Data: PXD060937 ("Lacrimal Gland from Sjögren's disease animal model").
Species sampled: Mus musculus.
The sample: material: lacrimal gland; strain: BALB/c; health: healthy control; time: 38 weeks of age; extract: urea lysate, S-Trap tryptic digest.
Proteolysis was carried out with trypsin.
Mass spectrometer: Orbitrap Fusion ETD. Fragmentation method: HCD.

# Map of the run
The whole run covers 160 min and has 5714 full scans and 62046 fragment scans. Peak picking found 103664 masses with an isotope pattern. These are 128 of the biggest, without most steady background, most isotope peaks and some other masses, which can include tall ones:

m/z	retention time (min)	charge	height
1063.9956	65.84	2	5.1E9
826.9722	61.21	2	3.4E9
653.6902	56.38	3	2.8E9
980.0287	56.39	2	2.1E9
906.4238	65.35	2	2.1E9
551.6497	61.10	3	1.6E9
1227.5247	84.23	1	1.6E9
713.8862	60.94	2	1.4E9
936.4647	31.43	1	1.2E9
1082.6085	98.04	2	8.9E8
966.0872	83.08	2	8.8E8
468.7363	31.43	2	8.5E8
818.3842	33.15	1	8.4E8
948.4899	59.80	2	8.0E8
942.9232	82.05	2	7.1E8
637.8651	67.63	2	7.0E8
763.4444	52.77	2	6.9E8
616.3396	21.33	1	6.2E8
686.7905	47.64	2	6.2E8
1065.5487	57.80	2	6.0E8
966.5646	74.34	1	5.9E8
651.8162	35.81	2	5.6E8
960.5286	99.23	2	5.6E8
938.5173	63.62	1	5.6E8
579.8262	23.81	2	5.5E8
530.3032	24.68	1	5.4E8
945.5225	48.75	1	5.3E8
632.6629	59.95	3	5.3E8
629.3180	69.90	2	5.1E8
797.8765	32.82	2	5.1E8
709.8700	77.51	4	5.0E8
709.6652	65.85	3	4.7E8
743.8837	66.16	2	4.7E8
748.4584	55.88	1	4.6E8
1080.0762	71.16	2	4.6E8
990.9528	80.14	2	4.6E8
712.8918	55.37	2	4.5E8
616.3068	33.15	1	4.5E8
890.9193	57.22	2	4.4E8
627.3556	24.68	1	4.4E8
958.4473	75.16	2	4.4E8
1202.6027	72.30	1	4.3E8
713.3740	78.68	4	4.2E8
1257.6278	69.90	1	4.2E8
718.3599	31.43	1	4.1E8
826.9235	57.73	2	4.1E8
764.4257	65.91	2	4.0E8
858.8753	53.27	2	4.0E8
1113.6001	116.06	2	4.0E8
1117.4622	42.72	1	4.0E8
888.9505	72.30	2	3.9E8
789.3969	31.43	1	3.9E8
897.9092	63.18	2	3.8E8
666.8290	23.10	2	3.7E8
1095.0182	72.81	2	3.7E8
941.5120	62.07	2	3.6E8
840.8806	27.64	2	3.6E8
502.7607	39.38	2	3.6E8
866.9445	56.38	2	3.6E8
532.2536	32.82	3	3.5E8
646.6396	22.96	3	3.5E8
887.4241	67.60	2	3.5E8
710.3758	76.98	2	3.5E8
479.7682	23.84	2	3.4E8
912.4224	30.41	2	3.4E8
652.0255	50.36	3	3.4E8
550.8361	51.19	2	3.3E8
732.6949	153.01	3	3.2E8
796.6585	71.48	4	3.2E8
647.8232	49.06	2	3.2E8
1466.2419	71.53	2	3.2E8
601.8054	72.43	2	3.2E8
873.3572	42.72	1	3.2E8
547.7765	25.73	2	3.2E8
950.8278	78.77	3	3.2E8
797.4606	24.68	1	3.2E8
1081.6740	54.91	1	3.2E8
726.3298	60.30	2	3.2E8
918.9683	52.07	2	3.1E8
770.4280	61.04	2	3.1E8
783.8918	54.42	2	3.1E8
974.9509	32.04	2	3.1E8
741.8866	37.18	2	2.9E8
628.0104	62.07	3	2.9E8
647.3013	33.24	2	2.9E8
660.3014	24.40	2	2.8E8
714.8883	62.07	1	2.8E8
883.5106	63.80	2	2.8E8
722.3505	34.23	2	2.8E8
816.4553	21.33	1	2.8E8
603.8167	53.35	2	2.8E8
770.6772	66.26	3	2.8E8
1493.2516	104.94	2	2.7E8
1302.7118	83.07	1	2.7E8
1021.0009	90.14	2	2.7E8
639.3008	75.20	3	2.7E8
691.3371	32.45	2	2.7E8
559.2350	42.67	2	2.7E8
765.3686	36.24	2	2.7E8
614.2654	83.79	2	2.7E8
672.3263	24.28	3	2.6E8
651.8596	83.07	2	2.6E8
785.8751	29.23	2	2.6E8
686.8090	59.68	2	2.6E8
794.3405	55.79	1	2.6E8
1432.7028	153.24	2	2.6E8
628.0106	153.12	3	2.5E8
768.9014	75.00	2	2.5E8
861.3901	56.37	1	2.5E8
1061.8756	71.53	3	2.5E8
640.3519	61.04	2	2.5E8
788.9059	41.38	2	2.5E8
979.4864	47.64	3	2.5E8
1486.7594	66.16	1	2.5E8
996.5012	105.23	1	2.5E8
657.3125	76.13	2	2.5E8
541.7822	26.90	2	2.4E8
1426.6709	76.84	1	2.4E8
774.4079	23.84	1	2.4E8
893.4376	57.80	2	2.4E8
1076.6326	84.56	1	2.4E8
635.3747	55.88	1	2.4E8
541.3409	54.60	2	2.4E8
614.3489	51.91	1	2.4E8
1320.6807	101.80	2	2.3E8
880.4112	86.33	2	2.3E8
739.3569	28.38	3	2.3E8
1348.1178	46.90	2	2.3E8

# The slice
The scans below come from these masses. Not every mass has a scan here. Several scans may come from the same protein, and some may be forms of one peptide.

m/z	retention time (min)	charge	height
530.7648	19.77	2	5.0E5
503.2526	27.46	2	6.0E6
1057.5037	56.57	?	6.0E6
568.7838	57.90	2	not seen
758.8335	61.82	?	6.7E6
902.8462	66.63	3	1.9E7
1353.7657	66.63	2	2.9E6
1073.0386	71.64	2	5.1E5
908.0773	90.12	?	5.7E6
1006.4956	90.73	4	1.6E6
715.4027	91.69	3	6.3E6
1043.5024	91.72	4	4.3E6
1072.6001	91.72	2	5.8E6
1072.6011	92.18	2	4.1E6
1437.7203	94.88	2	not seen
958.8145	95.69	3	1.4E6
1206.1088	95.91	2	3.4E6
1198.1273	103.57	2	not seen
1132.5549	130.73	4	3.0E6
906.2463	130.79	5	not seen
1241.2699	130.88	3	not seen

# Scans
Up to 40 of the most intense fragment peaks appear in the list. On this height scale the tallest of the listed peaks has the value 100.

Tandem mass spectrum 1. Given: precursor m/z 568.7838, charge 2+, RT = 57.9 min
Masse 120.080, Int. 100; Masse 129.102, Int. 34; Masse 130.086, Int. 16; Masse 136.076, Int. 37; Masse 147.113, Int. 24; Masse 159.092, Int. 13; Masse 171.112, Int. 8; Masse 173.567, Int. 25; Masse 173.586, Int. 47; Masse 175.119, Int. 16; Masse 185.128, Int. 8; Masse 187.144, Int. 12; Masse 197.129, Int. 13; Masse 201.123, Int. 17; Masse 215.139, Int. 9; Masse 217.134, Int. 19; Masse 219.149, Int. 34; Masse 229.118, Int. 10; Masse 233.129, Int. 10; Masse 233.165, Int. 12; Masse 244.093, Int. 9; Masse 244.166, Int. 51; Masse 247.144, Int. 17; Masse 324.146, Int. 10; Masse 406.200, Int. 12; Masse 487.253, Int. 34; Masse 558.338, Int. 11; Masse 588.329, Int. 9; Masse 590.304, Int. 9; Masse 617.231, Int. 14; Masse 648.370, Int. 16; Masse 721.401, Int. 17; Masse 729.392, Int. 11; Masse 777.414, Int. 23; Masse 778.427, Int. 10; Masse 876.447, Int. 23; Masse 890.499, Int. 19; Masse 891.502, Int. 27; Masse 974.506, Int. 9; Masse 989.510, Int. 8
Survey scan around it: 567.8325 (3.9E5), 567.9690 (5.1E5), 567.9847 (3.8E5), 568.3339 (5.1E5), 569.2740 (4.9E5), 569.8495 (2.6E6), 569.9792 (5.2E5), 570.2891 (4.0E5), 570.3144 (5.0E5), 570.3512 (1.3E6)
Ranked matches:
  YPFENELPK, 0.98
Annotated peaks: F immonium at 120.080, y1-H2O at 129.102, y1-NH3 at 130.086, Y immonium at 136.076, y1 at 147.113, a2 at 233.129, y2 at 244.166, y8++ at 487.253, y7 at 876.447

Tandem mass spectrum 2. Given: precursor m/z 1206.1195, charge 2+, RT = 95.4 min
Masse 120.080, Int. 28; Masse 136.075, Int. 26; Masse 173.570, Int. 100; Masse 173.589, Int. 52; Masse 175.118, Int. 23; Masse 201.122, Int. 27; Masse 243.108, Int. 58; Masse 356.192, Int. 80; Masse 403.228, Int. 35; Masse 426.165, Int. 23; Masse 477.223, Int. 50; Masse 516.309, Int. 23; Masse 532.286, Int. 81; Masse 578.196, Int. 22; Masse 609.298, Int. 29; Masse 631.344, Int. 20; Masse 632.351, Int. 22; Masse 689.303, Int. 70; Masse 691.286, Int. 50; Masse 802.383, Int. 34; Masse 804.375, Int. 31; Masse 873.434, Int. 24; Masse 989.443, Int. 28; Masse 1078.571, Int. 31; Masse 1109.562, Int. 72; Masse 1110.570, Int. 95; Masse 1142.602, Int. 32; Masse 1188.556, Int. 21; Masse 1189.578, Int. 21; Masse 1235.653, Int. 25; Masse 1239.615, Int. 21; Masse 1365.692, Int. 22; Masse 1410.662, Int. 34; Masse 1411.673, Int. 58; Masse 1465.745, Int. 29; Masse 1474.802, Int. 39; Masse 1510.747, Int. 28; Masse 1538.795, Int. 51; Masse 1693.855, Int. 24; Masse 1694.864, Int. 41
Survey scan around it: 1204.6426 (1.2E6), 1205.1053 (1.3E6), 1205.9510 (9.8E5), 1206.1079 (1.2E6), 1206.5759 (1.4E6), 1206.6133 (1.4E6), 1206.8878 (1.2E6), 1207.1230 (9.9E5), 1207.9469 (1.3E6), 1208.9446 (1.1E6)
Ranked matches:
  NQLLEQFPGIEPWLNQIM[+15.9949]PK, 0.90
Annotated peaks: F immonium at 120.080, b2 at 243.108, b3 at 356.192, y5 at 632.351, b7 at 873.434, y9 at 1142.602, y13-CH4SO at 1474.802, y13 at 1538.795

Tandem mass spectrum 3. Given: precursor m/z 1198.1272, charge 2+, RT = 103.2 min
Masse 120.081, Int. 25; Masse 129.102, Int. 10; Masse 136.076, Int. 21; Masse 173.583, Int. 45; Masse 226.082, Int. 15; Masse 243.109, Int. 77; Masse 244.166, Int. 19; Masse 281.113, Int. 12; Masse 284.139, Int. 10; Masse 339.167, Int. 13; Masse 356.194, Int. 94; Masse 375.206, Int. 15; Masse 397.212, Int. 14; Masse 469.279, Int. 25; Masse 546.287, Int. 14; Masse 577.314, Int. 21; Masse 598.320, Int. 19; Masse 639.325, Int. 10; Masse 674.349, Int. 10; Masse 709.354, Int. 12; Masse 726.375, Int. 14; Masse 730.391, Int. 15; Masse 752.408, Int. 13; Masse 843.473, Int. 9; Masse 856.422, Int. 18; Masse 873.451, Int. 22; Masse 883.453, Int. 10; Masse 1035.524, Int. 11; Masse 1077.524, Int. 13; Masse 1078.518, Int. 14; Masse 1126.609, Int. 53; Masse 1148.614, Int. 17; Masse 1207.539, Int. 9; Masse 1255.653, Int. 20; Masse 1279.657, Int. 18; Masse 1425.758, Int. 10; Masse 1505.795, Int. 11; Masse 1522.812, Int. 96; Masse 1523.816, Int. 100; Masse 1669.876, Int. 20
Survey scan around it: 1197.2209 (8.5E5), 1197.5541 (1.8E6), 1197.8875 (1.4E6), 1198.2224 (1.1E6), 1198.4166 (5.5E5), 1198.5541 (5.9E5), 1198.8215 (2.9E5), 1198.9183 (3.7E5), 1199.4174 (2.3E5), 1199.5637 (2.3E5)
Relative to scan 2, this peptide measures about 15.98 Da lighter. The peaks in common include that scan's b2, b3 and b7. Shifted by that mass: that scan's y9 to 1126.609, y13 to 1522.812.
Ranked matches:
  NQLLEQFPGIEPWLNQIMPK, 0.99
Annotated peaks: F immonium at 120.081, y1-H2O at 129.102, b2-NH3 at 226.082, b2 at 243.109, y2 at 244.166, internal-PW at 284.139, b3-NH3 at 339.167, b3 at 356.194, y3 at 375.206, b4 at 469.279, b5 at 598.320, internal-PWLNQ at 639.325, b6-NH3 at 709.354, b6 at 726.375, y6 at 730.391, internal-PWLNQI at 752.408, y7 at 843.473, b7-NH3 at 856.422, b7 at 873.451, y9 at 1126.609, y10 at 1255.653, y12 at 1425.758, y13-NH3 at 1505.795, y13 at 1522.812, y13 isotope at 1523.816, y14 at 1669.876

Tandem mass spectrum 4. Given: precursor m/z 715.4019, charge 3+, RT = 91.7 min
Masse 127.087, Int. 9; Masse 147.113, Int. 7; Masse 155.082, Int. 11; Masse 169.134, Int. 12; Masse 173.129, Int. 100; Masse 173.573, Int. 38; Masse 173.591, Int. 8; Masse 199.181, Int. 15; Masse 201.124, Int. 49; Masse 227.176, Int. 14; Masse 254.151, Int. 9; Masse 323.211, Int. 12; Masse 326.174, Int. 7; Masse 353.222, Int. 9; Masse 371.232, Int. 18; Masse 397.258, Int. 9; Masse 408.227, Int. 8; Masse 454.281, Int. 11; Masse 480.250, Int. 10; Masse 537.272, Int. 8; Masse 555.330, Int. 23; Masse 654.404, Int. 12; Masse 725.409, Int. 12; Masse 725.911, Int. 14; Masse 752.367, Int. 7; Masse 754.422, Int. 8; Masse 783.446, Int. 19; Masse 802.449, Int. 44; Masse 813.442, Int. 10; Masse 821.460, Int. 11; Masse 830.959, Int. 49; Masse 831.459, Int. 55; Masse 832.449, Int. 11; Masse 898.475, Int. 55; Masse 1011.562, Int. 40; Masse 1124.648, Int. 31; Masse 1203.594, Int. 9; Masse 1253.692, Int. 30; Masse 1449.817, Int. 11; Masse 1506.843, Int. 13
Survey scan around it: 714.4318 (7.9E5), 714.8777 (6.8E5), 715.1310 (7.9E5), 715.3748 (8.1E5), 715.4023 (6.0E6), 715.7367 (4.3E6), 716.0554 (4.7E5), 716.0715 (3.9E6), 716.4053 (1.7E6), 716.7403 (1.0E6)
Ranked matches:
  TVLGIGPGPVELIDEVTGHLK, 0.99
Annotated peaks: internal-GP-CO at 127.087, y1 at 147.113, internal-GP at 155.082, a2 at 173.129, internal-LI-CO at 199.181, b2 at 201.124, internal-LI at 227.176, internal-GPV at 254.151, internal-PVE at 326.174, b4-H2O at 353.222, b4 at 371.232, y3 at 397.258, y4 at 454.281, internal-PGPVE at 480.250, y5 at 555.330, y6 at 654.404, y13++ at 725.409, y13++ isotope at 725.911, y7 at 783.446, y15++ at 802.449, y16++ at 830.959, y16++ isotope at 831.459, y8 at 898.475, y9 at 1011.562, y10 at 1124.648, y11 at 1253.692, y13 at 1449.817, y14 at 1506.843

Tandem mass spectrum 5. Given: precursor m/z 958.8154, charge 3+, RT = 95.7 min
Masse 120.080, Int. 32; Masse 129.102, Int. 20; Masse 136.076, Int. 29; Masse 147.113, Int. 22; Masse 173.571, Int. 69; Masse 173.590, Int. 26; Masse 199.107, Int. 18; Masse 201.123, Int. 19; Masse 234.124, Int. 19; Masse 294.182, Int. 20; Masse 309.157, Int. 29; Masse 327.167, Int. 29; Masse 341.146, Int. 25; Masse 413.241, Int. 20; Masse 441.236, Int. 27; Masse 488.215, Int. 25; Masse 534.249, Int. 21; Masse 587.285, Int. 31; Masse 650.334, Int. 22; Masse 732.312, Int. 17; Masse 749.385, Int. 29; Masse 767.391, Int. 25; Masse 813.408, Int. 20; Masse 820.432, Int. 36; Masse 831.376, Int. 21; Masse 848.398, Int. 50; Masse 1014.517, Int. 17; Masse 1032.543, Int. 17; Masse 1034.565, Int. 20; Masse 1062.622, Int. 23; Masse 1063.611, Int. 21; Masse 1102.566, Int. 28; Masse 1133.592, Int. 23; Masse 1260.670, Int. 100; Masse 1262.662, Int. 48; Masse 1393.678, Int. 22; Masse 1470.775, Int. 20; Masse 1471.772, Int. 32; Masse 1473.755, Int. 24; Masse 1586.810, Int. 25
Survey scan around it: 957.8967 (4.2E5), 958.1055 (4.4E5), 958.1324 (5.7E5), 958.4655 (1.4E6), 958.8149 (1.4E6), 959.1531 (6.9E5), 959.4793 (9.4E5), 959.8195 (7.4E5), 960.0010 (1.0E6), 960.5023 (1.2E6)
Ranked matches:
  NFPDQFVPITEPTQPETIAVMSWVK, 0.90
Annotated peaks: F immonium at 120.080, y1-H2O at 129.102, y1 at 147.113, a2 at 234.124, internal-PTQ-H2O at 309.157, internal-PTQ at 327.167, internal-PDQ at 341.146, internal-PITE at 441.236, internal-FPDQ at 488.215, internal-PDQFV at 587.285, y5 at 650.334, b6-NH3 at 732.312, y7 at 820.432, b7-NH3 at 831.376, b7 at 848.398, y9 at 1034.565, y11 at 1260.670, y13-H2O at 1471.772, y14 at 1586.810

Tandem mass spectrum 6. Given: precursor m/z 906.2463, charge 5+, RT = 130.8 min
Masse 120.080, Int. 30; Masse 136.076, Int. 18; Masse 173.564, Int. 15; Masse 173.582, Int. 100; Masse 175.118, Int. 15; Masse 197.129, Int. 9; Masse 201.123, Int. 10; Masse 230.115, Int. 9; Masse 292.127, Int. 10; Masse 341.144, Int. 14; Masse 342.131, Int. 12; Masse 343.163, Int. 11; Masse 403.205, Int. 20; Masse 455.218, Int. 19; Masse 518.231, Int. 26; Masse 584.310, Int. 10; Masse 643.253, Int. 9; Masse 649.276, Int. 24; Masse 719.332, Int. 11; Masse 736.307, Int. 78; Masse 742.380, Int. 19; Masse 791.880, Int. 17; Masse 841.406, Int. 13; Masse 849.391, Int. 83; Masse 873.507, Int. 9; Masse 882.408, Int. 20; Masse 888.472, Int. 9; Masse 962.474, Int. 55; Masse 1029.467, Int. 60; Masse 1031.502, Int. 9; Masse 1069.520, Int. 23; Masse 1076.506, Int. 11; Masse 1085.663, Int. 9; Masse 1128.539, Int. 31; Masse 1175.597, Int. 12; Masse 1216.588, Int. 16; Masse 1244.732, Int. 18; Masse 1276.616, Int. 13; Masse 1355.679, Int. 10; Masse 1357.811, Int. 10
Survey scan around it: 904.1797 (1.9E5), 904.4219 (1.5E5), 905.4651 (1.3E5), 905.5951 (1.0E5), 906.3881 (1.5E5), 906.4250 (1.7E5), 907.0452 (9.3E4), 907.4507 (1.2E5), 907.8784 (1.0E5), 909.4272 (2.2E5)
Ranked matches:
  LDNLQQEIDFLTALYQAELSQMQTQISETNVILSMDNNR, 0.90
Annotated peaks: F immonium at 120.080, Y immonium at 136.076, y1 at 175.118, a2 at 201.123, internal-QT at 230.115, b3 at 343.163, y3 at 403.205, y4 at 518.231, b5 at 584.310, y5 at 649.276, y6 at 736.307, b7 at 841.406, y7 at 849.391, y8 at 962.474, b9 at 1069.520, y10 at 1175.597, b10 at 1216.588

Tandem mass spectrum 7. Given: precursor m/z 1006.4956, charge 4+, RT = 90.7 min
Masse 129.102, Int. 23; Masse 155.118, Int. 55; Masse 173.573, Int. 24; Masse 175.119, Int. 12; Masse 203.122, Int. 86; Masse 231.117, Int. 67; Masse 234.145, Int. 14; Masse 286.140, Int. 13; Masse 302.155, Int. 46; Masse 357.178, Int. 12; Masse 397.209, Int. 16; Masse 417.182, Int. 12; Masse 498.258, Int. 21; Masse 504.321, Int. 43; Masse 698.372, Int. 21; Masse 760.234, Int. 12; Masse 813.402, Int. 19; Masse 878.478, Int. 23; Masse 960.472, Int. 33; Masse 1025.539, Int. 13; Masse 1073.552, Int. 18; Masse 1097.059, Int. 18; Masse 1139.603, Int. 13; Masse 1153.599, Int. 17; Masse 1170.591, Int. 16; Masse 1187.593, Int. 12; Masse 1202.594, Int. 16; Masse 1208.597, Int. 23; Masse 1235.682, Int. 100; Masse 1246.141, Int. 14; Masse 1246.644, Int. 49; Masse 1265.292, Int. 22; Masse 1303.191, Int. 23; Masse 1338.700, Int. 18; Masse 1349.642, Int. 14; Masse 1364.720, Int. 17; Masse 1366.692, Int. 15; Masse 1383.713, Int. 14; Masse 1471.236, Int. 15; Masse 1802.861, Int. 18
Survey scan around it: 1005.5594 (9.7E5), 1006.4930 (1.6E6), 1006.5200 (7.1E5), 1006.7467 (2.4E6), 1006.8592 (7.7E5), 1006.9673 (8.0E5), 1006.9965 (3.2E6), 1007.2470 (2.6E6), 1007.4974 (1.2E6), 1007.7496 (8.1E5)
Ranked matches:
  VMAVDALASSHPLSSPADEIKTPDQIM[+15.9949]ELFDSITYSK, 0.90
Annotated peaks: y1-H2O at 129.102, a2 at 203.122, b2 at 231.117, y2 at 234.145, internal-AVD at 286.140, b3 at 302.155, internal-DQI at 357.178, y3 at 397.209, internal-MAVD at 417.182, y4 at 498.258, y6 at 698.372, y7 at 813.402, y8 at 960.472, y9 at 1073.552, y10 at 1202.594, b24-NH3++ at 1208.597, y11 at 1349.642, y26++ at 1471.236, y15 at 1802.861

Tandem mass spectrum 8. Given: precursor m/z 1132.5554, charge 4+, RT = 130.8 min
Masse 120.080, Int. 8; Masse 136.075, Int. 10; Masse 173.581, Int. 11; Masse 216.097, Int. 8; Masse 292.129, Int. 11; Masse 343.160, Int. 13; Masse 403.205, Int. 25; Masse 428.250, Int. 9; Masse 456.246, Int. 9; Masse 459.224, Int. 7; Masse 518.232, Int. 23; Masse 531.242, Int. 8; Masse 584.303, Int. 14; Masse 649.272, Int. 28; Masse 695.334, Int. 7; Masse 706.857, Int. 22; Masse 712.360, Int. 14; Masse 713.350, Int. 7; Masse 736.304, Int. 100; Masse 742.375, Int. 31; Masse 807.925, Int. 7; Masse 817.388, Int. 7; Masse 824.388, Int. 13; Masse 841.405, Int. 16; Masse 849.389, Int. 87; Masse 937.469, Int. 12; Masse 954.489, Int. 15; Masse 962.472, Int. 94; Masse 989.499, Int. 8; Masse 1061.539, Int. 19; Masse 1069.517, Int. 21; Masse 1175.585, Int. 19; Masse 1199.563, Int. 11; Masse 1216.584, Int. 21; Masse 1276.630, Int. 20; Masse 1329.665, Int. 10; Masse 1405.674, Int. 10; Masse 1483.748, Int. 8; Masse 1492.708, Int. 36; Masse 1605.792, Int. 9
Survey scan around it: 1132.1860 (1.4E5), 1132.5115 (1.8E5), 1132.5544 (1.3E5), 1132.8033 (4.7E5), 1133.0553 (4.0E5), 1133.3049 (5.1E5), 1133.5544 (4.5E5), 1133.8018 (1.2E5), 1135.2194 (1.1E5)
Same neutral mass as scan 6, in a different charge state and at about the same time. The peaks in common include scan 6's b10, y3, y4, y5, y6, y7, y8 and y10.
Ranked matches:
  LDNLQQEIDFLTALYQAELSQMQTQISETNVILSMDNNR, 0.99
Annotated peaks: F immonium at 120.080, Y immonium at 136.075, internal-SQ at 216.097, internal-YQ at 292.129, b3 at 343.160, y3 at 403.205, a4 at 428.250, b4 at 456.246, y4 at 518.232, b5 at 584.303, y5 at 649.272, b6-NH3 at 695.334, b6 at 712.360, y6 at 736.304, b7 at 841.405, y7 at 849.389, b8-NH3 at 937.469, b8 at 954.489, y8 at 962.472, y9 at 1061.539, b9 at 1069.517, y10 at 1175.585, b10-NH3 at 1199.563, b10 at 1216.584, y11 at 1276.630, b11 at 1329.665, y12 at 1405.674, b13-H2O at 1483.748, y13 at 1492.708, y14 at 1605.792

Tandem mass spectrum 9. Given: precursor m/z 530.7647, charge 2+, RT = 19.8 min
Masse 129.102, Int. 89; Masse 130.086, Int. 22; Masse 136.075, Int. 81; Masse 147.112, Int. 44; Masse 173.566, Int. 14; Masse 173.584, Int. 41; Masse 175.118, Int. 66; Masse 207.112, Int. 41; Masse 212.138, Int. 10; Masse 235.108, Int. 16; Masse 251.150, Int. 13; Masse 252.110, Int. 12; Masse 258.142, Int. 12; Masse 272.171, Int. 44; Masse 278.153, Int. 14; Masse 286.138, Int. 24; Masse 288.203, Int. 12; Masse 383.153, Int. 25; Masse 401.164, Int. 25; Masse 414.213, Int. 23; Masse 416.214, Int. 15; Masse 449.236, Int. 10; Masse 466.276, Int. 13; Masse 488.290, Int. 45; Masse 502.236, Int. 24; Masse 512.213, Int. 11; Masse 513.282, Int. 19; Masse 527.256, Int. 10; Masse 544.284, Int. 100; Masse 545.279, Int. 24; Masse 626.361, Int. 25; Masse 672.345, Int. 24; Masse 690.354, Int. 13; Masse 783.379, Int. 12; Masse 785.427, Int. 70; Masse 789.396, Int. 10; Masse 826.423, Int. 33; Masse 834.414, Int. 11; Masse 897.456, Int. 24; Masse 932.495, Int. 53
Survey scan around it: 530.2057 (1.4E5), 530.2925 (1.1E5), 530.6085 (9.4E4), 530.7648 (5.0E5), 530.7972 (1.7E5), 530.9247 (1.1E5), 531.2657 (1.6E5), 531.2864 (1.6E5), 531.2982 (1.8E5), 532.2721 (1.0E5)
Ranked matches:
  YASNHPIMK, 0.99
Annotated peaks: y1-H2O at 129.102, y1-NH3 at 130.086, Y immonium at 136.075, y1 at 147.112, a2 at 207.112, b2 at 235.108, y2 at 278.153, y8++ at 449.236, y4 at 488.290, b7 at 783.379, y7 at 826.423, y8 at 897.456

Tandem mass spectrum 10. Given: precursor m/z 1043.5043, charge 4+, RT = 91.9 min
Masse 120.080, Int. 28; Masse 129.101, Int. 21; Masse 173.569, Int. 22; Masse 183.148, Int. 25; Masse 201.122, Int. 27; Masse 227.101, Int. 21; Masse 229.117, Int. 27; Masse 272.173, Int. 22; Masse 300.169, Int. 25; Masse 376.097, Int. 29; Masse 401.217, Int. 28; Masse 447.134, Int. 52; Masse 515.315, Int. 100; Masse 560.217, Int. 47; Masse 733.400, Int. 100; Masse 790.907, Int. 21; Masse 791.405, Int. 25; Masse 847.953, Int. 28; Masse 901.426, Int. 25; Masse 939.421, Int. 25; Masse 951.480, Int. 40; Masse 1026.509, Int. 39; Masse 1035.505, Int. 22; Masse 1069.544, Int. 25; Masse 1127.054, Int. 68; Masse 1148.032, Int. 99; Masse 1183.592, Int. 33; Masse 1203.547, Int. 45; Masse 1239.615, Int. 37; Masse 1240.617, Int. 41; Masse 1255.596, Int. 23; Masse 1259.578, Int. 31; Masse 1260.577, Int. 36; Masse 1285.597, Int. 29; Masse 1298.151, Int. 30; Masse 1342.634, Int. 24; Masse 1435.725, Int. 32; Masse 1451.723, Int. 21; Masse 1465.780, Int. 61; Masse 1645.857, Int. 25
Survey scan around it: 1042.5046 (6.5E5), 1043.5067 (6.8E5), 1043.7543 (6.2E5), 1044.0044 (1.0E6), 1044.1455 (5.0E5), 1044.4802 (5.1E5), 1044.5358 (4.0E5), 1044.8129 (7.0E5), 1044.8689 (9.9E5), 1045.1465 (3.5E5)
Ranked matches:
  LWTLSANDMEDDSVDLIDSDELLDPEDLKRPDPASLK, 0.90
Annotated peaks: y1-H2O at 129.101, y4-NH3++ at 201.122, a2 at 272.173, b2 at 300.169, b3 at 401.217, internal-EDDS at 447.134, y5 at 515.315, y13++ at 733.400, y14++ at 790.907, y14++ isotope at 791.405, b8 at 901.426, y19++ at 1069.544, y20++ at 1127.054, y21++ at 1183.592, y13 at 1465.780

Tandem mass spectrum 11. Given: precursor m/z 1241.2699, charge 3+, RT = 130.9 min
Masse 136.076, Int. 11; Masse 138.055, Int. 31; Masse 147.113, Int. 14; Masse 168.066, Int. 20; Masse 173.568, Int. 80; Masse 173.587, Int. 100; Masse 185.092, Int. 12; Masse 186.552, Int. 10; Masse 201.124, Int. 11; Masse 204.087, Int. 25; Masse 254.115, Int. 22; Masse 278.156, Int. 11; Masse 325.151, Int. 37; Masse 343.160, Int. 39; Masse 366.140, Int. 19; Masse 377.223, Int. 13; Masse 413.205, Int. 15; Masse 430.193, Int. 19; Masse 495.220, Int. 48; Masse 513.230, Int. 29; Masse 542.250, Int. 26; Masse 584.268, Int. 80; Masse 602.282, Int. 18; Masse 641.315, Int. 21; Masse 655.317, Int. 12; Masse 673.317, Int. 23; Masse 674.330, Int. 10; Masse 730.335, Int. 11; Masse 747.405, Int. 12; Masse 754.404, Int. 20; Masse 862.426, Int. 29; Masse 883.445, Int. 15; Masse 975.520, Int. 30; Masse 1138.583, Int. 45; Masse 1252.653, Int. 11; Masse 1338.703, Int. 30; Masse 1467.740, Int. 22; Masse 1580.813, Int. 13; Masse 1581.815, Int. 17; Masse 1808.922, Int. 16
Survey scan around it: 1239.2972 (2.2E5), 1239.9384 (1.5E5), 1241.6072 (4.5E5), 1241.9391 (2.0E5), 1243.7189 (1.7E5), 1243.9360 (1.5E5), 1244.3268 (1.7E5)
Ranked matches:
  [+42.0106]-AASASTAAGEEDWVLPSEVEVLESIYLDELQVMK, 0.99
Annotated peaks: Y immonium at 136.076, y1 at 147.113, b2 at 185.092, internal-SI at 201.124, b3-H2O at 254.115, y2 at 278.156, b4-H2O at 325.151, b4 at 343.160, y3 at 377.223, internal-PSEV at 413.205, b5 at 430.193, b6-H2O at 513.230, internal-PSEVE at 542.250, b7-H2O at 584.268, b7 at 602.282, internal-PSEVEV at 641.315, b8-H2O at 655.317, b8 at 673.317, b9 at 730.335, y6 at 747.405, y7 at 862.426, y8 at 975.520, y9 at 1138.583, y11 at 1338.703, y12 at 1467.740, y13 at 1580.813, y13 isotope at 1581.815, y15 at 1808.922

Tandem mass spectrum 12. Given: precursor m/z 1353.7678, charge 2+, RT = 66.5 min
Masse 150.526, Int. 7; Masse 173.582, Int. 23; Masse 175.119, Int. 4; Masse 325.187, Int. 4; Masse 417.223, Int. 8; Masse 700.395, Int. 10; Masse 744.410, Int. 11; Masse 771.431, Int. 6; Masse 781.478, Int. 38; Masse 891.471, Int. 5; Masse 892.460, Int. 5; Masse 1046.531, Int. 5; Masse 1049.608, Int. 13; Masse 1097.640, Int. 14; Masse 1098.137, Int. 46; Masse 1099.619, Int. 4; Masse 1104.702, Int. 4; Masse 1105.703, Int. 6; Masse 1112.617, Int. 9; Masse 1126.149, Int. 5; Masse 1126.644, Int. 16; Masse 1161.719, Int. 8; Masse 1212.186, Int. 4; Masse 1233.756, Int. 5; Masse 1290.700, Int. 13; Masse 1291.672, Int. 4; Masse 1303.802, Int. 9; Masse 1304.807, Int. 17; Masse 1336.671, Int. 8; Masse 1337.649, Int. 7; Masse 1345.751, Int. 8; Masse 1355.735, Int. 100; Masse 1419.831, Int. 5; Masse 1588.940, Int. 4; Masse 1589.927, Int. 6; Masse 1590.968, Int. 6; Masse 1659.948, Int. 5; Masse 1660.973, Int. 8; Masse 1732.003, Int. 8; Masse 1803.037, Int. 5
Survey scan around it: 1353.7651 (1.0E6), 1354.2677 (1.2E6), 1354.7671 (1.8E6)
Ranked matches:
  LTAGLGPPPTAAAGLDAAGPLLPGRPQVK, 0.90
Annotated peaks: b4-H2O at 325.187, y7 at 781.478, y23++ at 1097.640, y10 at 1104.702, y24++ at 1126.149, y11 at 1161.719, y13 at 1303.802, y16 at 1588.940

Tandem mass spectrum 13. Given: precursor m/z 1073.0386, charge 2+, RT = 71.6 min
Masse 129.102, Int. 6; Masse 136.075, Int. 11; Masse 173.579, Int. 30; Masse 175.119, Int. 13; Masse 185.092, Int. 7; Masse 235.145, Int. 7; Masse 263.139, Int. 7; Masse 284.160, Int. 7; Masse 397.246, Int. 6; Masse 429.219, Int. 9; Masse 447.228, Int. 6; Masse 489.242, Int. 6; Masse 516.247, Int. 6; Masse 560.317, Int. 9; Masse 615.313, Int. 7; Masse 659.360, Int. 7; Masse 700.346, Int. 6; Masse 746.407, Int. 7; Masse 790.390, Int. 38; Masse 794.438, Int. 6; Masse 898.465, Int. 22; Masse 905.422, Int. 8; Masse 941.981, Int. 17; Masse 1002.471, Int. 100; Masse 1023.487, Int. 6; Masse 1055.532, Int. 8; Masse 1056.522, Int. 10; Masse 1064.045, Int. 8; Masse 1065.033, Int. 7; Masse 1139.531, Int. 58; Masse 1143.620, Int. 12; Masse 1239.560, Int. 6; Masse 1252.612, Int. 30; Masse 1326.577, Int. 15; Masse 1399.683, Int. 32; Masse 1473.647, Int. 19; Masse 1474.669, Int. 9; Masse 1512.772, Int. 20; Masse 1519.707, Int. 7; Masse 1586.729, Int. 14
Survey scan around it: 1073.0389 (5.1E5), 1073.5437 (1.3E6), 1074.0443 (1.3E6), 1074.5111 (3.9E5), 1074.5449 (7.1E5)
Ranked matches:
  VYSPSVLFLHPDMGIGGAER, 0.99
Annotated peaks: Y immonium at 136.075, y1 at 175.119, internal-SP at 185.092, a2 at 235.145, b2 at 263.139, internal-PSV at 284.160, internal-PSVL at 397.246, b4-H2O at 429.219, b4 at 447.228, y5 at 489.242, b5-H2O at 516.247, b6-H2O at 615.313, y13++ at 700.346, b7 at 746.407, y8 at 790.390, y17++ at 898.465, y9 at 905.422, y18++ at 941.981, y10 at 1002.471, p-H2O++ at 1064.045, y11 at 1139.531, b10 at 1143.620, y12 at 1252.612, y13 at 1399.683, y14 at 1512.772

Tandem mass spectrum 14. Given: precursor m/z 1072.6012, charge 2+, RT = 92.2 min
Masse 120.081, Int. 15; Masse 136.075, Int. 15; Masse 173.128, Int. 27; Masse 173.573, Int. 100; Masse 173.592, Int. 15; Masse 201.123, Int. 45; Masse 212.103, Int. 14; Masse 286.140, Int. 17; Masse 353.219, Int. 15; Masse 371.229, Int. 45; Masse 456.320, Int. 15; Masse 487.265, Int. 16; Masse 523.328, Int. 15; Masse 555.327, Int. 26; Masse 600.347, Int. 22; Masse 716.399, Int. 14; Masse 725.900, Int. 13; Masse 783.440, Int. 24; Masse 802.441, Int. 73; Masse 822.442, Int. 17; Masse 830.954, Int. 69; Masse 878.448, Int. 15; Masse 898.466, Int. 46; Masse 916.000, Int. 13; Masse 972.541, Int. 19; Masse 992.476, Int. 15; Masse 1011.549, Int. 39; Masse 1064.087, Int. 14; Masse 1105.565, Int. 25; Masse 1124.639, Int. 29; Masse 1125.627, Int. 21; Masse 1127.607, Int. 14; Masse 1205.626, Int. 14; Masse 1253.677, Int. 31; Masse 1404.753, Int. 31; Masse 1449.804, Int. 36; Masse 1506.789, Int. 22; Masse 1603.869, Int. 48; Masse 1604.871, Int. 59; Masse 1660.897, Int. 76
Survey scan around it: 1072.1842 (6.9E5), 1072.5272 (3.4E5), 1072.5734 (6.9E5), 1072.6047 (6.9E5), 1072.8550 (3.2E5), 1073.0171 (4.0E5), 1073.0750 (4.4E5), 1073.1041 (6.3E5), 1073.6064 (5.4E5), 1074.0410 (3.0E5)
Same neutral mass as scan 4, in a different charge state. Recurring here: scan 4's y7, y8, y9, y10, y11, y13, y15++ and y16++.
Ranked matches:
  TVLGIGPGPVELIDEVTGHLK, 0.99
Annotated peaks: a2 at 173.128, b2 at 201.123, internal-GPG at 212.103, b4-H2O at 353.219, b4 at 371.229, b6-H2O at 523.328, y5 at 555.327, y13-H2O++ at 716.399, y7 at 783.440, y15++ at 802.441, y16-NH3++ at 822.442, y16++ at 830.954, y8 at 898.466, y18++ at 916.000, y19++ at 972.541, y9 at 1011.549, p-NH3++ at 1064.087, y10 at 1124.639, y11 at 1253.677, y13 at 1449.804, y15 at 1603.869, y15 isotope at 1604.871, y16 at 1660.897

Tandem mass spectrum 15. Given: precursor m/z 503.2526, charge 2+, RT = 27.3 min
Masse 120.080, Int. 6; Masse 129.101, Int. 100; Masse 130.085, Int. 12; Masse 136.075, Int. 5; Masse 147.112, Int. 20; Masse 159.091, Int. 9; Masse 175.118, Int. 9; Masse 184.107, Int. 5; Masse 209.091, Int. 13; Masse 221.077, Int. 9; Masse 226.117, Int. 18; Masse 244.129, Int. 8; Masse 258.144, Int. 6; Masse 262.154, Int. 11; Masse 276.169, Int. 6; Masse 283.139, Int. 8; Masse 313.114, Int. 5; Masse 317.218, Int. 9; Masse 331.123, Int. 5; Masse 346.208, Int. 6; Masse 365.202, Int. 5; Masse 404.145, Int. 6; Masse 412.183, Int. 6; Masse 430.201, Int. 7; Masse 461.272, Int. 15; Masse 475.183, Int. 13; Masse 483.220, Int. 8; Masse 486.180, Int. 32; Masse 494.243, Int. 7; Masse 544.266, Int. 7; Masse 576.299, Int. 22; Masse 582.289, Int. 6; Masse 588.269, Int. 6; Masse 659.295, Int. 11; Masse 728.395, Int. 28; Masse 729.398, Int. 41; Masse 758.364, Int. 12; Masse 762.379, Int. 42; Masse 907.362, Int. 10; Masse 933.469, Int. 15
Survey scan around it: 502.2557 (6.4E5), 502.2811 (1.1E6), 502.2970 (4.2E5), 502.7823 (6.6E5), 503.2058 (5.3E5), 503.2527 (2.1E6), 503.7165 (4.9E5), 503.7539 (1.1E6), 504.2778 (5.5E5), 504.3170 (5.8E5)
Ranked matches:
  DKWDGSAVK, 0.99
Annotated peaks: y1-H2O at 129.101, y1-NH3 at 130.085, y1 at 147.112, W immonium at 159.091, b2-H2O at 226.117, b2 at 244.129, internal-SAV at 258.144, y3 at 317.218, internal-DGSA at 331.123, b3 at 430.201, y5 at 461.272, p-H2O++ at 494.243, y6 at 576.299, y7 at 762.379

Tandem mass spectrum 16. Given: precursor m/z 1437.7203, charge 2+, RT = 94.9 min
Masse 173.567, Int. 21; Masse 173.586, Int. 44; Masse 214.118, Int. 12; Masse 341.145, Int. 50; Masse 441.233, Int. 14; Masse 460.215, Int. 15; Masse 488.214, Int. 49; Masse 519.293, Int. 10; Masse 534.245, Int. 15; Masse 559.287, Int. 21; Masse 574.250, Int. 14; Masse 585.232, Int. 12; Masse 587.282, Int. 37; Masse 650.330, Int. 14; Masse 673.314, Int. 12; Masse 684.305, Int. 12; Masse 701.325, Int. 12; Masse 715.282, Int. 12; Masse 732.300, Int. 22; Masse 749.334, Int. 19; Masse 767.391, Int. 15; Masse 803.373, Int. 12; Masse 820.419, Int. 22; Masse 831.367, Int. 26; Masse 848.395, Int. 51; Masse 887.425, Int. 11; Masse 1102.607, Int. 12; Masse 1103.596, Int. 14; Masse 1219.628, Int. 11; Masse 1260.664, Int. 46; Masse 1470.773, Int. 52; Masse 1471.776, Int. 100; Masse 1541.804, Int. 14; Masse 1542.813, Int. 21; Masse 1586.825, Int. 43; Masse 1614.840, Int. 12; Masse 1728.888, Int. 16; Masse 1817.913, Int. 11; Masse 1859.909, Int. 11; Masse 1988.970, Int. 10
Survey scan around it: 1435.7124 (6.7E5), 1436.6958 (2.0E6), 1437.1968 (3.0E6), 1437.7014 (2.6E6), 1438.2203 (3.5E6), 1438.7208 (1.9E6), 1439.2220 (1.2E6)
Same neutral mass as scan 5, in a different charge state. Recurring here: scan 5's b7, y5, y11 and y14.
Ranked matches:
  NFPDQFVPITEPTQPETIAVMSWVK, 0.90
Annotated peaks: internal-PDQ at 341.145, internal-PITE at 441.233, internal-FPDQ at 488.214, y4 at 519.293, b5-NH3 at 585.232, internal-PDQFV at 587.282, y5 at 650.330, b6-NH3 at 732.300, b6 at 749.334, b7-NH3 at 831.367, b7 at 848.395, y11 at 1260.664, y13-H2O at 1471.776, y14 at 1586.825

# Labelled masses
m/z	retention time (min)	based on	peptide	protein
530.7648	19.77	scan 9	YASNHPIMK	Cpd
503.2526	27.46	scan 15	DKWDGSAVK	Spcs2
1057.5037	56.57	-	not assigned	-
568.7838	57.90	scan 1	YPFENELPK	Cpd
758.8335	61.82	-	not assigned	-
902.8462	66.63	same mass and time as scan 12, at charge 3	LTAGLGPPPTAAAGLDAAGPLLPGRPQVK	Cpd
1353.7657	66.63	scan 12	LTAGLGPPPTAAAGLDAAGPLLPGRPQVK	Cpd
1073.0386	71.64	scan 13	VYSPSVLFLHPDMGIGGAER	Alg2
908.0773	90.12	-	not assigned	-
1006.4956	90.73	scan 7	VMAVDALASSHPLSSPADEIKTPDQIM[+15.9949]ELFDSITYSK	Anpep
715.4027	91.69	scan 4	TVLGIGPGPVELIDEVTGHLK	Ptrh2
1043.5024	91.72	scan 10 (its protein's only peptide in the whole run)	LWTLSANDMEDDSVDLIDSDELLDPEDLKRPDPASLK	Ciapin1 (rests on one peptide)
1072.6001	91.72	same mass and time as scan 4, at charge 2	TVLGIGPGPVELIDEVTGHLK	Ptrh2
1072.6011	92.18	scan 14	TVLGIGPGPVELIDEVTGHLK	Ptrh2
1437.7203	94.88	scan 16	NFPDQFVPITEPTQPETIAVMSWVK	Cpd
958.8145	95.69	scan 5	NFPDQFVPITEPTQPETIAVMSWVK	Cpd
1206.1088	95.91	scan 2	NQLLEQFPGIEPWLNQIM[+15.9949]PK	Mcts1
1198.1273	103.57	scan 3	NQLLEQFPGIEPWLNQIMPK	Mcts1
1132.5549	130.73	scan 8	LDNLQQEIDFLTALYQAELSQMQTQISETNVILSMDNNR	KRT1 of Homo sapiens (or a close relative), a contaminant
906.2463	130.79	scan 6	LDNLQQEIDFLTALYQAELSQMQTQISETNVILSMDNNR	KRT1 of Homo sapiens (or a close relative), a contaminant
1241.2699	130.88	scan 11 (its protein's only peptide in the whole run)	[+42.0106]-AASASTAAGEEDWVLPSEVEVLESIYLDELQVMK	Rnf25 (rests on one peptide)

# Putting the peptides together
- Scans 1, 5, 9, 12 and 16: 4 peptides of Carboxypeptidase D (Cpd, O89001). These scans cover residues 104-132, 294-302, 635-659 and 767-775 of its 1377 residues.